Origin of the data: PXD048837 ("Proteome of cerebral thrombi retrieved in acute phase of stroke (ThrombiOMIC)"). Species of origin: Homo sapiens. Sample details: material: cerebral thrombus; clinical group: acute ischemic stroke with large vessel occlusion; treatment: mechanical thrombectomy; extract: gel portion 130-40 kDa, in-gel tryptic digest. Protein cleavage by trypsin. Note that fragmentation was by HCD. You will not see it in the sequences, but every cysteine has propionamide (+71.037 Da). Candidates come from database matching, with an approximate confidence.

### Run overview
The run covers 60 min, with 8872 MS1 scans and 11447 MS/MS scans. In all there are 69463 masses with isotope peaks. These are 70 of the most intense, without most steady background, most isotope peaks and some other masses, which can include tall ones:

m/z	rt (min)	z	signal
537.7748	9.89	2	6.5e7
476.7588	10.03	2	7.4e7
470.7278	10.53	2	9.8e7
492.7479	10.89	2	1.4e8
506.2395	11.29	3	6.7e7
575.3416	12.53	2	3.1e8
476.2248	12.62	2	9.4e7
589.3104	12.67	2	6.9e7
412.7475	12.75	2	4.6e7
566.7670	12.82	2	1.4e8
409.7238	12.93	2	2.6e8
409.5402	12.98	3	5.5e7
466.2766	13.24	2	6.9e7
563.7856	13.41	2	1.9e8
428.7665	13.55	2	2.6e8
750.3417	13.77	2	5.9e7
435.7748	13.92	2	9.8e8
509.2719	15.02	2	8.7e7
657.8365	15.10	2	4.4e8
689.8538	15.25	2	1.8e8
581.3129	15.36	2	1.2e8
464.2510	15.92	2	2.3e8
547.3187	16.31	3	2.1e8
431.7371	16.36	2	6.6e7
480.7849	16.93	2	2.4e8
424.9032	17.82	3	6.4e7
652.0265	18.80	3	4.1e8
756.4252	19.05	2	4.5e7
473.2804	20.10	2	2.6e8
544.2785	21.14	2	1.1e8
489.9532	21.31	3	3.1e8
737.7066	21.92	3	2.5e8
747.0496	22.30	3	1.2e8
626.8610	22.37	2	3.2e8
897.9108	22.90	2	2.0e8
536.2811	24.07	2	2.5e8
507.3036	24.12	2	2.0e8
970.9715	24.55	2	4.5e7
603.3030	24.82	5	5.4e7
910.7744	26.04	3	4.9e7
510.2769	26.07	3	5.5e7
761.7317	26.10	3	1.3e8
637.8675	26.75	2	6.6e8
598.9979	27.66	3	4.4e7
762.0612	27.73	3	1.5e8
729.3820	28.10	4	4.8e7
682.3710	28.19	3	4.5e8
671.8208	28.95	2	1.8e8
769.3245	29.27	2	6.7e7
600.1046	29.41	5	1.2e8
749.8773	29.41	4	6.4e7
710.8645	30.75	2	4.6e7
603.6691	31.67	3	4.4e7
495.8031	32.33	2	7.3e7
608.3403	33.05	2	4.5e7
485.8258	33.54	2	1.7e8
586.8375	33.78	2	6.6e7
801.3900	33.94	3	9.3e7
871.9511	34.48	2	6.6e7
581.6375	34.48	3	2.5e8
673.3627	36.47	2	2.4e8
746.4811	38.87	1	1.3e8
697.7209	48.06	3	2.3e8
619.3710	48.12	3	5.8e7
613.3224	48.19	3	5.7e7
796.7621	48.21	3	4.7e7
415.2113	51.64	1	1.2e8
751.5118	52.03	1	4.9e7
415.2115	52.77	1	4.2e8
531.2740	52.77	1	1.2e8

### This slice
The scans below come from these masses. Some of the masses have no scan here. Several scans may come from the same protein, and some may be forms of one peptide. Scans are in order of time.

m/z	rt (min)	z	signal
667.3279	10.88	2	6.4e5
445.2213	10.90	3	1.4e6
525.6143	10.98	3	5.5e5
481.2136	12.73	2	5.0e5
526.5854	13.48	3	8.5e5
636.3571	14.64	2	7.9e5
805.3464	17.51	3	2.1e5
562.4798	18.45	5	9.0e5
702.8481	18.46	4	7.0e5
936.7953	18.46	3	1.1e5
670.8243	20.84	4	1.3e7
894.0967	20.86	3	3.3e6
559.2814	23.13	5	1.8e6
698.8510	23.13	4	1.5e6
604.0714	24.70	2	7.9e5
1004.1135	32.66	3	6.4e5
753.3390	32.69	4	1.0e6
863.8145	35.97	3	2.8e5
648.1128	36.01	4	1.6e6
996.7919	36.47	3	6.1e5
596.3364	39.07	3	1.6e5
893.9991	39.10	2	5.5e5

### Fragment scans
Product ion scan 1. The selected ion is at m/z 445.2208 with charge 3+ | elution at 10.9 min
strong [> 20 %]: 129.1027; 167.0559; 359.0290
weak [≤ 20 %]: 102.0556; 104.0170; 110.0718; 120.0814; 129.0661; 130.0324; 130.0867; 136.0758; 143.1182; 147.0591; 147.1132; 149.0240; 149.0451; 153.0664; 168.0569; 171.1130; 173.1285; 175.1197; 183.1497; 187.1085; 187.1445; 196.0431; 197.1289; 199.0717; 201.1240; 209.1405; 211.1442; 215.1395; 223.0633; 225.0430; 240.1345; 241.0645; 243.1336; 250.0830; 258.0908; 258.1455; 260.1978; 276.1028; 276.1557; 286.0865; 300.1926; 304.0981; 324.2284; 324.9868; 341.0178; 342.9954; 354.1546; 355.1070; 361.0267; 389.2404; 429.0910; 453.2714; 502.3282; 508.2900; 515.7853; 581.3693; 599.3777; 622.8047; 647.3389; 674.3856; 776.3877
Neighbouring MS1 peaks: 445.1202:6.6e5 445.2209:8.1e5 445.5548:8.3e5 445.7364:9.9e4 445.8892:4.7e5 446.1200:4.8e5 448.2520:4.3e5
Peptide: ECCEKPLLEK
Est. probability: 99%
Close rivals: none
Peaks accounted for:
a1: 102.06
y1-H2O: 129.10
y1-NH3: 130.09
y1: 147.11
y2-H2O: 258.15
a2: 276.10
y2: 276.16
b2-H2O: 286.09
y5++: 300.19
b2: 304.10
y3: 389.24
y4: 502.33
y8++: 515.79
y5-H2O: 581.37
y5: 599.38

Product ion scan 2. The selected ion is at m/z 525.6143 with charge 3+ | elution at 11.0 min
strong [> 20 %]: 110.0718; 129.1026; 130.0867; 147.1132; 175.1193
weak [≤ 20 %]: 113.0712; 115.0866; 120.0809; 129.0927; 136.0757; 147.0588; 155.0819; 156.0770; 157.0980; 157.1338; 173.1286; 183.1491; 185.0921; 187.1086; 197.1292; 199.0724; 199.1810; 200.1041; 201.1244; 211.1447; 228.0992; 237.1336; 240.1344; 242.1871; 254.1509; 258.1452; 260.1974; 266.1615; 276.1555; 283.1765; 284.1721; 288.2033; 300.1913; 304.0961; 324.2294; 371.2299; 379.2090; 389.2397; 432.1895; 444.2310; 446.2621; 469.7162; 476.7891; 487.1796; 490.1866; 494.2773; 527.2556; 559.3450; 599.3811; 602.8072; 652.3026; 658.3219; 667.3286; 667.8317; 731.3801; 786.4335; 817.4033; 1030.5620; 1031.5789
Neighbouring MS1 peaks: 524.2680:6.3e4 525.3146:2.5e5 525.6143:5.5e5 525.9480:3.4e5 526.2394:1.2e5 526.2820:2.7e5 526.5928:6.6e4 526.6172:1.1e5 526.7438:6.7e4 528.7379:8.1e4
Against scan 1, the neutral mass is about 241.18 Da heavier. Shared peaks include that scan's y1, y2, y3, y5 and y5++.
Peptide: LKECCEKPLLEK
Est. probability: 99%
Close rivals: none
Peaks accounted for:
y1-H2O: 129.10
y1-NH3: 130.09
y1: 147.11
b2: 242.19
y2-H2O: 258.15
y2: 276.16
y5++: 300.19
internal-PLL: 324.23
b3: 371.23
y3: 389.24
internal-KEC: 432.19
y5: 599.38
y9++: 602.81
y10-H2O++: 658.32
y10++: 667.33
y10++ isotope: 667.83
y11++: 731.38
y8: 1030.56

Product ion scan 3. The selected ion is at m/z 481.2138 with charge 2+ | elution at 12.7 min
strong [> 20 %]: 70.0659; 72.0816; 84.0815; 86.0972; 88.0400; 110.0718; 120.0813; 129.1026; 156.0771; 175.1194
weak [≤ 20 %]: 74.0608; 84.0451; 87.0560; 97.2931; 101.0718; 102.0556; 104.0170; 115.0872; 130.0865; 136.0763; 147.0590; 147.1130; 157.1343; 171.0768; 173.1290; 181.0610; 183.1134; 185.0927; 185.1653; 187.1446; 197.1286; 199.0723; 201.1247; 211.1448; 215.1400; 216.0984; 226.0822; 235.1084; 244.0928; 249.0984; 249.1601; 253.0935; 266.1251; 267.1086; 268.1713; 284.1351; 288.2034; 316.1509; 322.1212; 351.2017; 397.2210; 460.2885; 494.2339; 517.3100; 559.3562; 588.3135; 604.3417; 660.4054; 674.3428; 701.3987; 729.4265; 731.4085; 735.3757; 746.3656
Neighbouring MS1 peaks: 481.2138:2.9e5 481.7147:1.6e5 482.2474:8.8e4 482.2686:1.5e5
Peptide: no peptide assigned

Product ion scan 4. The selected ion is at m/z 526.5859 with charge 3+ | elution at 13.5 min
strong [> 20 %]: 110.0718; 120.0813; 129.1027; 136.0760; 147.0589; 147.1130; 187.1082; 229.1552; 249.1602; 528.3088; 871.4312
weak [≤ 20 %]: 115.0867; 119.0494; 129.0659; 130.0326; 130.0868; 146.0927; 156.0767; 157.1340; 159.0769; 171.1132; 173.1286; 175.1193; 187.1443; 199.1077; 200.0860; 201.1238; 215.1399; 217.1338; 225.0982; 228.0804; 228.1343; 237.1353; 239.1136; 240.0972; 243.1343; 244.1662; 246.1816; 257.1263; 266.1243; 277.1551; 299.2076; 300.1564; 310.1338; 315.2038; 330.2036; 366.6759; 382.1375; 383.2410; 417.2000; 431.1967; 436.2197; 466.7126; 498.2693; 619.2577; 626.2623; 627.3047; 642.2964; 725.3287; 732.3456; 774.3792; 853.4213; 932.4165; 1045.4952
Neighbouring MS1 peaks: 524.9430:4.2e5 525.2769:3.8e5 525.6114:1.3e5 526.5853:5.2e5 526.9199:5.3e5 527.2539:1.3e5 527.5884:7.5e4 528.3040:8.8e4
Peptide: YLQQCPFEDHVK
Est. probability: 99%
Close rivals: none
Peaks accounted for:
Imm-H: 110.07
Imm-F: 120.08
y1-H2O: 129.10
y1-NH3: 130.09
Imm-Y: 136.08
y1: 147.11
y2-NH3: 229.16
internal-HV: 237.14
y2: 246.18
a2: 249.16
internal-QQ: 257.13
b2: 277.16
internal-EDH: 382.14
y3: 383.24
y7++: 436.22
y4: 498.27
internal-PFEDH: 626.26
y5: 627.30
y10-H2O++: 642.30
internal-PFEDHV: 725.33
y6: 774.38
y7-H2O: 853.42
y7: 871.43

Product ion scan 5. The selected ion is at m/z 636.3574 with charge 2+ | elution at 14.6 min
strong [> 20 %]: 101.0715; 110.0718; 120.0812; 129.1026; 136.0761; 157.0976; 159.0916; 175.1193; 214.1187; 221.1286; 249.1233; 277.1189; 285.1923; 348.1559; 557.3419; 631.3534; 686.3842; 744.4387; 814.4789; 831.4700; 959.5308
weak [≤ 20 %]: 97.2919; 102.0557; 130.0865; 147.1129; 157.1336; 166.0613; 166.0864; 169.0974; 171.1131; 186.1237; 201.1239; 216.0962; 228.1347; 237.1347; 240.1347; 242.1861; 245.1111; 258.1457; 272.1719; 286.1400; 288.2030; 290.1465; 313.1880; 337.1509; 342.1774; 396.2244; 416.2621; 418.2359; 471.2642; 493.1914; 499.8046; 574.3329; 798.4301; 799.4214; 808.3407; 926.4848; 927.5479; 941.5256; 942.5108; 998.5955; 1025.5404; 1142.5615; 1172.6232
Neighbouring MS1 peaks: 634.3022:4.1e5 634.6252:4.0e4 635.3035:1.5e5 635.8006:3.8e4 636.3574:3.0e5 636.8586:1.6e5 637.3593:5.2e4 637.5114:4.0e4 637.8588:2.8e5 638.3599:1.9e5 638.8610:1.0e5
Peptide: VGGVQSLGGTGALR
Est. probability: 99%
Close rivals: none
Peaks accounted for:
Imm-Q: 101.07
a2: 129.10
b2: 157.10
internal-LG: 171.11
y1: 175.12
a3: 186.12
internal-SL: 201.12
b3: 214.12
internal-QS: 216.10
internal-VQ: 228.13
internal-SLG-H2O: 240.13
internal-SLG: 258.15
a4: 285.19
y2: 288.20
b4: 313.19
internal-GGVQ: 342.18
y4: 416.26
y10-H2O++: 471.26
y6: 574.33
y7: 631.35
y8: 744.44
y9: 831.47
y10-H2O: 941.53
y10-NH3: 942.51
y10: 959.53

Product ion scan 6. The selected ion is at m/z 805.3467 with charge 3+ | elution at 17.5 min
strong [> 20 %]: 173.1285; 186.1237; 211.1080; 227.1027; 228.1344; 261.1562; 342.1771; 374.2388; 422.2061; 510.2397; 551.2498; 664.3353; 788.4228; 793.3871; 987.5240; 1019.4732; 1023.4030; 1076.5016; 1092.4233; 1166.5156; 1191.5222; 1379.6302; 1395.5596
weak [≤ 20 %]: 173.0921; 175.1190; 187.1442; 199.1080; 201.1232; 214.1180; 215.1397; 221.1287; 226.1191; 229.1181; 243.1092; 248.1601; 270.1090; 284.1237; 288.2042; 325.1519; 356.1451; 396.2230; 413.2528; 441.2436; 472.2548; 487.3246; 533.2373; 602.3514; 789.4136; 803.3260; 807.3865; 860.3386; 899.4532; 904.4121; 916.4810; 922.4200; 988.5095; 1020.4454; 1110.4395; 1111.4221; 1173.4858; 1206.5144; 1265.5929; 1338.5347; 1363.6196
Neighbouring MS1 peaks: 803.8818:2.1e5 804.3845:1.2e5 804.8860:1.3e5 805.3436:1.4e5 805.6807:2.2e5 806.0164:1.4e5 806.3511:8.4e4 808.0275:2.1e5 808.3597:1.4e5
Peptide: ATFGCHDGYSLDGPEEIECTK
Est. probability: 99%
Close rivals: none
Peaks accounted for:
b2: 173.09
y2: 248.16
internal-DGP: 270.11
internal-GPE: 284.12
internal-PEE: 356.15
y3: 422.21
y8++: 510.24
y4-H2O: 533.24
y4: 551.25
y5: 664.34
y6: 793.39
b7: 803.33
b8: 860.34
y7-H2O: 904.41
y7: 922.42
y8: 1019.47
b9: 1023.40
y9: 1076.50
b10-H2O: 1092.42
b10: 1110.44
y10: 1191.52
b12: 1338.53
b13: 1395.56

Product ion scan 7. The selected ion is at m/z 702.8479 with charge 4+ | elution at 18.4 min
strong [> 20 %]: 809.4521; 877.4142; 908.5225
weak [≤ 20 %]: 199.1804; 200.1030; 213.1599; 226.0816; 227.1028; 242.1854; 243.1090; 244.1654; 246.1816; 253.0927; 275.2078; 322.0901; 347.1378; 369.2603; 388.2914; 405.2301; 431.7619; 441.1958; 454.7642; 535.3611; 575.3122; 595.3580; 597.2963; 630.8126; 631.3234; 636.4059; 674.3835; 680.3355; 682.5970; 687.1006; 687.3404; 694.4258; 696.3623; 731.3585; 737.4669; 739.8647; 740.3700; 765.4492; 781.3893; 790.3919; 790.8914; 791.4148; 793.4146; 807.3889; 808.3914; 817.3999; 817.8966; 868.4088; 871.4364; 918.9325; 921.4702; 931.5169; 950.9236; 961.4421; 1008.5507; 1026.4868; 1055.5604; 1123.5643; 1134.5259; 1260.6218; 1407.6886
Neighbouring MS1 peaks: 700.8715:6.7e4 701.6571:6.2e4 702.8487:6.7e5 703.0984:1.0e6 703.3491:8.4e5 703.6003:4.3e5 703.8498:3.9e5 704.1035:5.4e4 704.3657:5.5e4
Peptide: LVRPEVDVM(+15.99)CTAFHDNEETFLKK
Est. probability: 99%
Close rivals: none
Peaks accounted for:
b2: 213.16
internal-PE: 227.10
internal-LK: 242.19
internal-HD: 253.09
y2: 275.21
internal-M(+15.99)C: 322.09
internal-CTA: 347.14
b3: 369.26
y3: 388.29
b7++: 405.23
internal-PEVD: 441.20
b8++: 454.76
y4: 535.36
b5: 595.36
y10++: 630.81
y5: 636.41
b6: 694.43
y12-NH3++: 731.36
y12++: 739.86
y12++ isotope: 740.37
y6: 765.45
y13-H2O++: 781.39
y13++: 790.39
y13++ isotope: 790.89
b7: 809.45
y14-H2O++: 868.41
y14++: 877.41
b8: 908.52
y15-CH4SO++: 918.93
y15++: 950.92
b9: 1055.56
y9: 1123.56
y10: 1260.62
y11: 1407.69

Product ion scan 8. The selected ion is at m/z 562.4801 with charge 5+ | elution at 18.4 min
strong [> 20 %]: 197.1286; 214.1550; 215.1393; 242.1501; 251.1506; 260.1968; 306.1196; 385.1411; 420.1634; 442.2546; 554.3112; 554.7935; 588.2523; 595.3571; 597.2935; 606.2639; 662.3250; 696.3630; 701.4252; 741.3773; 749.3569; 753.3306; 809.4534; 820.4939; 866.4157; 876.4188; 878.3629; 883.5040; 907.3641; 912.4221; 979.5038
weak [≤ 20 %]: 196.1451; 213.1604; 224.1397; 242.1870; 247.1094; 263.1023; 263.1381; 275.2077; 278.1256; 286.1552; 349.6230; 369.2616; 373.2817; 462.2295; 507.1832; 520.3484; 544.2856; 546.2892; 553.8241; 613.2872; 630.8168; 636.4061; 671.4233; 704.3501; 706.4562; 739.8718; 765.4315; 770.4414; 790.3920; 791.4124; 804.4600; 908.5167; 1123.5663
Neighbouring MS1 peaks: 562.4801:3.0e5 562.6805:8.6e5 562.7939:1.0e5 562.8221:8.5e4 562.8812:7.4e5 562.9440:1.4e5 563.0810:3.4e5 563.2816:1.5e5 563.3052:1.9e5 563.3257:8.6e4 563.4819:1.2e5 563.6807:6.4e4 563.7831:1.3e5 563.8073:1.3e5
The same neutral mass as scan 7, in a different charge state and at about the same time. The peaks in common include scan 7's b7, b8, y2, y5, y9, y10++, y12++ and y13++.
Peptide: LVRPEVDVM(+15.99)CTAFHDNEETFLKK
Est. probability: 99%
Close rivals: none
Peaks accounted for:
b2: 213.16
y2: 275.21
b3: 369.26
b5: 595.36
y10++: 630.82
y5: 636.41
y11++: 704.35
y12++: 739.87
y13++: 790.39
b7: 809.45
b8: 908.52
y9: 1123.57

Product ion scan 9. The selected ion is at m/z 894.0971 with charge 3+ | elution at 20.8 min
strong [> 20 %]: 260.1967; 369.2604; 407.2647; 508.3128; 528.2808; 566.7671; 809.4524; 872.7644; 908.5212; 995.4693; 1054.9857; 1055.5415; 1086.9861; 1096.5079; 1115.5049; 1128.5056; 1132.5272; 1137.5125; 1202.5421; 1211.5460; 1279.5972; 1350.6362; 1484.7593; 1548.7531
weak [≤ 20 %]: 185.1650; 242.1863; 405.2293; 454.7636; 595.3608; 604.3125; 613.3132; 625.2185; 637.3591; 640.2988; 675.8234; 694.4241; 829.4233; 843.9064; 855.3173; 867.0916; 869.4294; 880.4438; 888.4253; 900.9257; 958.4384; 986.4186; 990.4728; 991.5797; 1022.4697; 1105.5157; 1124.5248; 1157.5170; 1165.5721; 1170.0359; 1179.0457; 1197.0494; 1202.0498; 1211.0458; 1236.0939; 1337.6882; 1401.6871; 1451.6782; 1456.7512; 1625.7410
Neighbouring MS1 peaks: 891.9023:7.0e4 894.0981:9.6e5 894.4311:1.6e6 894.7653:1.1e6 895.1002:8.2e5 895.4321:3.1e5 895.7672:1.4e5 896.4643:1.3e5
Relative to scan 7, this peptide measures about 128.09 Da lighter. Shared peaks include scan 7's b3, b5, b6, b7, b7++, b8 and b8++. Moved by the same mass: scan 7's y3 to 260.20 (y2 here), y4 to 407.26 (y3 here), y5 to 508.31 (y4 here), y6 to 637.36 (y5 here), y9 to 995.47 (y8 here).
Peptide: LVRPEVDVM(+15.99)CTAFHDNEETFLK
Est. probability: 99%
Close rivals: none
Peaks accounted for:
a2: 185.17
y2-H2O: 242.19
y2: 260.20
b3: 369.26
b7++: 405.23
y3: 407.26
b8++: 454.76
y4: 508.31
b9++: 528.28
y9++: 566.77
b5: 595.36
y5: 637.36
y10++: 640.30
y11++: 675.82
b6: 694.42
b7: 809.45
precursor-CH4SO+++: 872.76
y7: 880.44
precursor-NH3+++: 888.43
b15++: 900.93
b8: 908.52
y8: 995.47
b17++: 1022.47
b18++: 1086.99
y9-NH3: 1115.50
b19-H2O++: 1128.51
y9: 1132.53
b19++: 1137.51
b20-H2O++: 1202.05
b20-NH3++: 1202.54
b20++: 1211.05
b20++ isotope: 1211.55
y10: 1279.60
b12-CH4SO: 1337.69
y11: 1350.64
b12: 1401.69
y12: 1451.68
b13-CH4SO: 1484.76
b13: 1548.75
y13: 1625.74

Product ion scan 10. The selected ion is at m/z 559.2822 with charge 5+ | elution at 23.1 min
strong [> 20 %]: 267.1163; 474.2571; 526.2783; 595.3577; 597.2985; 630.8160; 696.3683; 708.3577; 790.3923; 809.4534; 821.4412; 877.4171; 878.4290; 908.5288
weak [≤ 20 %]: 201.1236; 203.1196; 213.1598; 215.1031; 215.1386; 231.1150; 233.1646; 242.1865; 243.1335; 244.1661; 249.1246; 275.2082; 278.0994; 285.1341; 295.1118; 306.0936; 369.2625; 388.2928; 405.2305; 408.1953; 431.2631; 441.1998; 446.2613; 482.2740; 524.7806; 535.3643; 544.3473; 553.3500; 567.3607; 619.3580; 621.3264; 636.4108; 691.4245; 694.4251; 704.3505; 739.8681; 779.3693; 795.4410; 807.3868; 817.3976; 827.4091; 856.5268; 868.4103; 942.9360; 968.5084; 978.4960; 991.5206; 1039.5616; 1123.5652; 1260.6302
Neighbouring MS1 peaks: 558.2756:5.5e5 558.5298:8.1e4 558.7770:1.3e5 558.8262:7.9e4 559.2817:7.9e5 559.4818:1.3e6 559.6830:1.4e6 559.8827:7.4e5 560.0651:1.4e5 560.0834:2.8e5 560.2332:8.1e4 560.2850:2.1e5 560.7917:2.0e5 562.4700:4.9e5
Relative to scan 7, this peptide measures about 15.99 Da lighter. Recurring here: scan 7's y4, y5, y9, y10, y10++, y12++, y13++ and y14++. Shifted by that mass, divided by the ion's charge: scan 7's b9 to 1039.56, y15++ to 942.94.
Peptide: LVRPEVDVMCTAFHDNEETFLKK
Est. probability: 99%
Close rivals: none
Peaks accounted for:
internal-VM-CO: 203.12
b2: 213.16
internal-VD: 215.10
internal-VM: 231.12
internal-LK: 242.19
internal-TF: 249.12
y2: 275.21
internal-MC-CO: 278.10
internal-FH: 285.13
internal-MC: 306.09
b3: 369.26
y3: 388.29
b7++: 405.23
internal-PEVD: 441.20
internal-VRPE: 482.27
y4: 535.36
a5: 567.36
b5: 595.36
y10++: 630.82
y5: 636.41
b6: 694.43
y11++: 704.35
y12++: 739.87
y13++: 790.39
b7: 809.45
y14-H2O++: 868.41
y14++: 877.42
b8: 908.53
y15++: 942.94
y8-NH3: 991.52
b9: 1039.56
y9: 1123.57
y10: 1260.63

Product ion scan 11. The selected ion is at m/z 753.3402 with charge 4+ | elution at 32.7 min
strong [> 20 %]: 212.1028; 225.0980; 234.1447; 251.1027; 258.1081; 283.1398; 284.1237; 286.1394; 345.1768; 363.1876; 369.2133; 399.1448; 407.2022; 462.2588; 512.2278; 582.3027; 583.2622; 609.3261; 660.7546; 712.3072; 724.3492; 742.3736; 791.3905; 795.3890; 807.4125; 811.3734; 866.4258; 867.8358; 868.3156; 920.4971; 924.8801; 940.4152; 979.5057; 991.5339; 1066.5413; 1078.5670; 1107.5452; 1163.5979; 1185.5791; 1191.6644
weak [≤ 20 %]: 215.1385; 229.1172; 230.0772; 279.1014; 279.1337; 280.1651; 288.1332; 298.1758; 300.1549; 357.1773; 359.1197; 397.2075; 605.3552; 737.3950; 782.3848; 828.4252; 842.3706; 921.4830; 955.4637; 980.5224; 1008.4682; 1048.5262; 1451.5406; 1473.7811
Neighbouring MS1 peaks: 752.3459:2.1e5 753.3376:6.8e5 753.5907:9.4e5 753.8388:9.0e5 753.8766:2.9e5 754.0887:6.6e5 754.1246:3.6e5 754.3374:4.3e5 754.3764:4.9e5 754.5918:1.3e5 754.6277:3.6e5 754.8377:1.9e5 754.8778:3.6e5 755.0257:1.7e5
Peptide: SHCIAEVENDEMPADLPSLAADFVESK plus a sodium ion in place of a proton (+21.982 Da), site not determined
Est. probability: 90%
Close rivals: none
Peaks accounted for:
b2: 225.10
internal-EV: 229.12
internal-ND: 230.08
y2: 234.14
internal-AAD: 258.11
internal-LPS-H2O: 280.17
internal-LPS: 298.18
internal-AEV: 300.15
y3-H2O: 345.18
internal-END: 359.12
y3: 363.19
internal-PSLA: 369.21
b3: 399.14
y4: 462.26
b4: 512.23
y11++: 582.30
b5: 583.26
y5: 609.33
b6: 712.31
y6: 724.35
y15-H2O++: 782.38
y15++: 791.39
y7: 795.39
b7: 811.37
y8: 866.43
b15++: 867.84
b8: 940.42
y9: 979.51
y10-H2O: 1048.53
y10: 1066.54
y11: 1163.60

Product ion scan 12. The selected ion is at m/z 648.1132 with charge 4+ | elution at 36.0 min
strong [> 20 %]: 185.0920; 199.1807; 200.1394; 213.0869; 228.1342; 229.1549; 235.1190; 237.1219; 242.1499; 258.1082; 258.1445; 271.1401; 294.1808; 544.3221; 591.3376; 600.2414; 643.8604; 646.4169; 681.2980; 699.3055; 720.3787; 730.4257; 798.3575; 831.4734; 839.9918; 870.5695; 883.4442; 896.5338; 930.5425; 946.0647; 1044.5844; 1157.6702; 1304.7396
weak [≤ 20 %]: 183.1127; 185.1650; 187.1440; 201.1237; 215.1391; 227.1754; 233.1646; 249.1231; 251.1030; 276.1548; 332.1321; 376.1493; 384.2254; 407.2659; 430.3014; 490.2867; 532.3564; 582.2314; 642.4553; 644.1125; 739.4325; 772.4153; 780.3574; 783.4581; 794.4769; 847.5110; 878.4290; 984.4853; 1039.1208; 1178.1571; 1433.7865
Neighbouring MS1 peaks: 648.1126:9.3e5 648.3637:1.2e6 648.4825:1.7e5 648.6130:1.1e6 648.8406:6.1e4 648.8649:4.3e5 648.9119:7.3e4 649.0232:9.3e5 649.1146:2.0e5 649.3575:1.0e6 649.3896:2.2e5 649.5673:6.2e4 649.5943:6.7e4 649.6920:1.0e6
Peptide: HPDYSVVLLLRLAKTYETTLEK
Est. probability: 99%
Close rivals: none
Peaks accounted for:
internal-PD-CO: 185.09
internal-TL-CO: 187.14
internal-LL-CO: 199.18
internal-AK: 200.14
internal-PD: 213.09
internal-TL: 215.14
internal-LL: 227.18
b2: 235.12
internal-YS: 251.10
y2-H2O: 258.14
y2: 276.15
b3-H2O: 332.13
internal-PDY: 376.15
y4: 490.29
b5-H2O: 582.23
y5: 591.34
b5: 600.24
precursor-NH3++++: 643.86
precursor-NH3++++ isotope: 644.11
b6-H2O: 681.30
b6: 699.31
y6: 720.38
b13-H2O++: 730.43
b13++: 739.43
b7-H2O: 780.36
y13++: 783.46
b14-H2O++: 794.48
y14-NH3++: 831.47
y14++: 839.99
y7: 883.44
y15++: 896.53
y16++: 946.06
y8: 984.49
y18++: 1039.12
y20++: 1178.16
Looks chimeric with: GVNLQEFLNVTSVHLFK/3 at m/z 649.02, with b3 271.14, y2 294.18, b4 384.23, y3 407.27, y4 544.32, y8 930.54, y9 1044.58, y10 1157.67, y11 1304.74, y12 1433.79

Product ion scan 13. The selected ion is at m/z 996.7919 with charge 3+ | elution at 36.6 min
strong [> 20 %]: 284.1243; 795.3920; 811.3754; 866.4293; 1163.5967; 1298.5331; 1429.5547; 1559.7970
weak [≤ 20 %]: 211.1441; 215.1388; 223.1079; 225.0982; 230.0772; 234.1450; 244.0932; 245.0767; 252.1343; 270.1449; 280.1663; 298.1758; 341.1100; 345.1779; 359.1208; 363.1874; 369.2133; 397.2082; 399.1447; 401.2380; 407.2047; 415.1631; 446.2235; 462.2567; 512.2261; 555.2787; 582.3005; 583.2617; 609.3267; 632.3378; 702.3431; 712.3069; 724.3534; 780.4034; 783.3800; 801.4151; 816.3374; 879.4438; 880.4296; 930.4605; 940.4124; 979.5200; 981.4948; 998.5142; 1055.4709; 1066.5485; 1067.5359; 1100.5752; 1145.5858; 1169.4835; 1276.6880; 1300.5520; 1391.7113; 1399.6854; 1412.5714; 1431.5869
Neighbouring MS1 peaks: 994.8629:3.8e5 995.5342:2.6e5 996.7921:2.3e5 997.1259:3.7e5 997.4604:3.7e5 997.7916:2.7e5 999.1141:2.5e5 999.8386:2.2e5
Against scan 11, the neutral mass is about 21.98 Da lighter. Recurring here: scan 11's y5, y6, y7, y8, y9, y10, y11 and y11++. Shifted by that mass, divided by the ion's charge: that scan's y15++ to 780.40.
Peptide: SHCIAEVENDEMPADLPSLAADFVESK
Est. probability: 99%
Close rivals: none
Peaks accounted for:
internal-LP: 211.14
b2: 225.10
internal-ND: 230.08
y2: 234.15
internal-EN: 244.09
internal-DE: 245.08
internal-LPS-H2O: 280.17
internal-PAD: 284.12
internal-LPS: 298.18
internal-END-H2O: 341.11
y3-H2O: 345.18
internal-END: 359.12
y3: 363.19
internal-PSLA: 369.21
internal-PADL: 397.21
b3: 399.14
internal-MPAD: 415.16
y4: 462.26
b4: 512.23
internal-PSLAAD: 555.28
y11++: 582.30
b5: 583.26
y5: 609.33
b6: 712.31
y6: 724.35
y15++: 780.40
a7: 783.38
y7: 795.39
b7: 811.38
y8: 866.43
b8: 940.41
y9: 979.52
y10: 1066.55
y11-H2O: 1145.59
y11: 1163.60
b10: 1169.48
y12: 1276.69
b11: 1298.53
y13: 1391.71
b12-NH3: 1412.57
b12: 1429.55
y15: 1559.80

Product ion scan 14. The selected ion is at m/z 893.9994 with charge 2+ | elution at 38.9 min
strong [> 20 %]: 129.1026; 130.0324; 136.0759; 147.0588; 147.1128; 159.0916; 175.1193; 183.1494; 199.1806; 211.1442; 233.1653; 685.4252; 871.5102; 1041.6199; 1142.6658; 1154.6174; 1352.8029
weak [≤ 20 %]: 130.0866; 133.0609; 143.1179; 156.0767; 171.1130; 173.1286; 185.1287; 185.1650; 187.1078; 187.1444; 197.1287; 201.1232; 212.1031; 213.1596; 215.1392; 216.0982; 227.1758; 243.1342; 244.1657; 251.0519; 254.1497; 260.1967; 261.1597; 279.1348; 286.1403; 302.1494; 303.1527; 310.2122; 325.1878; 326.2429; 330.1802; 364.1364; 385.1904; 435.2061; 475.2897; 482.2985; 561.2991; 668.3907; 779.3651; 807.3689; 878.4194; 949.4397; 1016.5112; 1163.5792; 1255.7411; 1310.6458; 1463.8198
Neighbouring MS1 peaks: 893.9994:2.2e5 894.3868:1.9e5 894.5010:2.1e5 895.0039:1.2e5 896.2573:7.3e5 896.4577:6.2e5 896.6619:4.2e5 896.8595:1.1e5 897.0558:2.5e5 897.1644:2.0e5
Peptide: FICPLTGLWPINTLK
Est. probability: 99%
Close rivals: none
Peaks accounted for:
y1-H2O: 129.10
y1-NH3: 130.09
y1: 147.11
Imm-W: 159.09
a2: 233.17
y2: 260.20
b2: 261.16
internal-PIN: 325.19
internal-ICP: 385.19
b3: 435.21
y4: 475.29
internal-PLTGL: 482.30
y6-NH3: 668.39
y6: 685.43
y7: 871.51
y9: 1041.62
y10: 1142.67
y11: 1255.74
y12: 1352.80

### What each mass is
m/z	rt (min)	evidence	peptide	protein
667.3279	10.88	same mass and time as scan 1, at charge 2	ECCEKPLLEK	ALB
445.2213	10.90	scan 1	ECCEKPLLEK	ALB
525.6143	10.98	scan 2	LKECCEKPLLEK	ALB
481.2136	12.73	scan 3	unlabelled	-
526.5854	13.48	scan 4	YLQQCPFEDHVK	ALB
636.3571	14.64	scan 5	VGGVQSLGGTGALR	GOT1
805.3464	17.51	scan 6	ATFGCHDGYSLDGPEEIECTK	APOH
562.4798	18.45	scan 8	LVRPEVDVM(+15.99)CTAFHDNEETFLKK	ALB
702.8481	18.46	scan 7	LVRPEVDVM(+15.99)CTAFHDNEETFLKK	ALB
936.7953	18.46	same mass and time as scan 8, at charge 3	LVRPEVDVM(+15.99)CTAFHDNEETFLKK	ALB
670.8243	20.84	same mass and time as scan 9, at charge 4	LVRPEVDVM(+15.99)CTAFHDNEETFLK	ALB
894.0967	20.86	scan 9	LVRPEVDVM(+15.99)CTAFHDNEETFLK	ALB
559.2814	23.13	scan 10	LVRPEVDVMCTAFHDNEETFLKK	ALB
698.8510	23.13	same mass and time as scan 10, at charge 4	LVRPEVDVMCTAFHDNEETFLKK	ALB
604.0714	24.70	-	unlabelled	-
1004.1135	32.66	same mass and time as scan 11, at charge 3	SHCIAEVENDEMPADLPSLAADFVESK plus a sodium ion in place of a proton (+21.982 Da), site not determined	ALB
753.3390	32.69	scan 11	SHCIAEVENDEMPADLPSLAADFVESK with a sodium ion in place of a proton (+21.982 Da) (unlocalised)	ALB
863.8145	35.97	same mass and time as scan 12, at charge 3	HPDYSVVLLLRLAKTYETTLEK	ALB
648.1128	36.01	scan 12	HPDYSVVLLLRLAKTYETTLEK	ALB
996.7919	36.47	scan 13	SHCIAEVENDEMPADLPSLAADFVESK	ALB
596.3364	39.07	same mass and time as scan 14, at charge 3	FICPLTGLWPINTLK	APOH
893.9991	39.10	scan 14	FICPLTGLWPINTLK	APOH

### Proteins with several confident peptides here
- Scans 1, 2, 4, 7, 8, 9, 10, 11, 12 and 13: 7 peptides of Albumin (ALB, P02768). These scans cover residues 54-65, 139-161, 299-337 and 362-383 of its 609 residues.
- Scans 6 and 14: 2 peptides of Beta-2-glycoprotein 1 (APOH, P02749). These scans cover residues 64-78 and 230-250 of its 345 residues.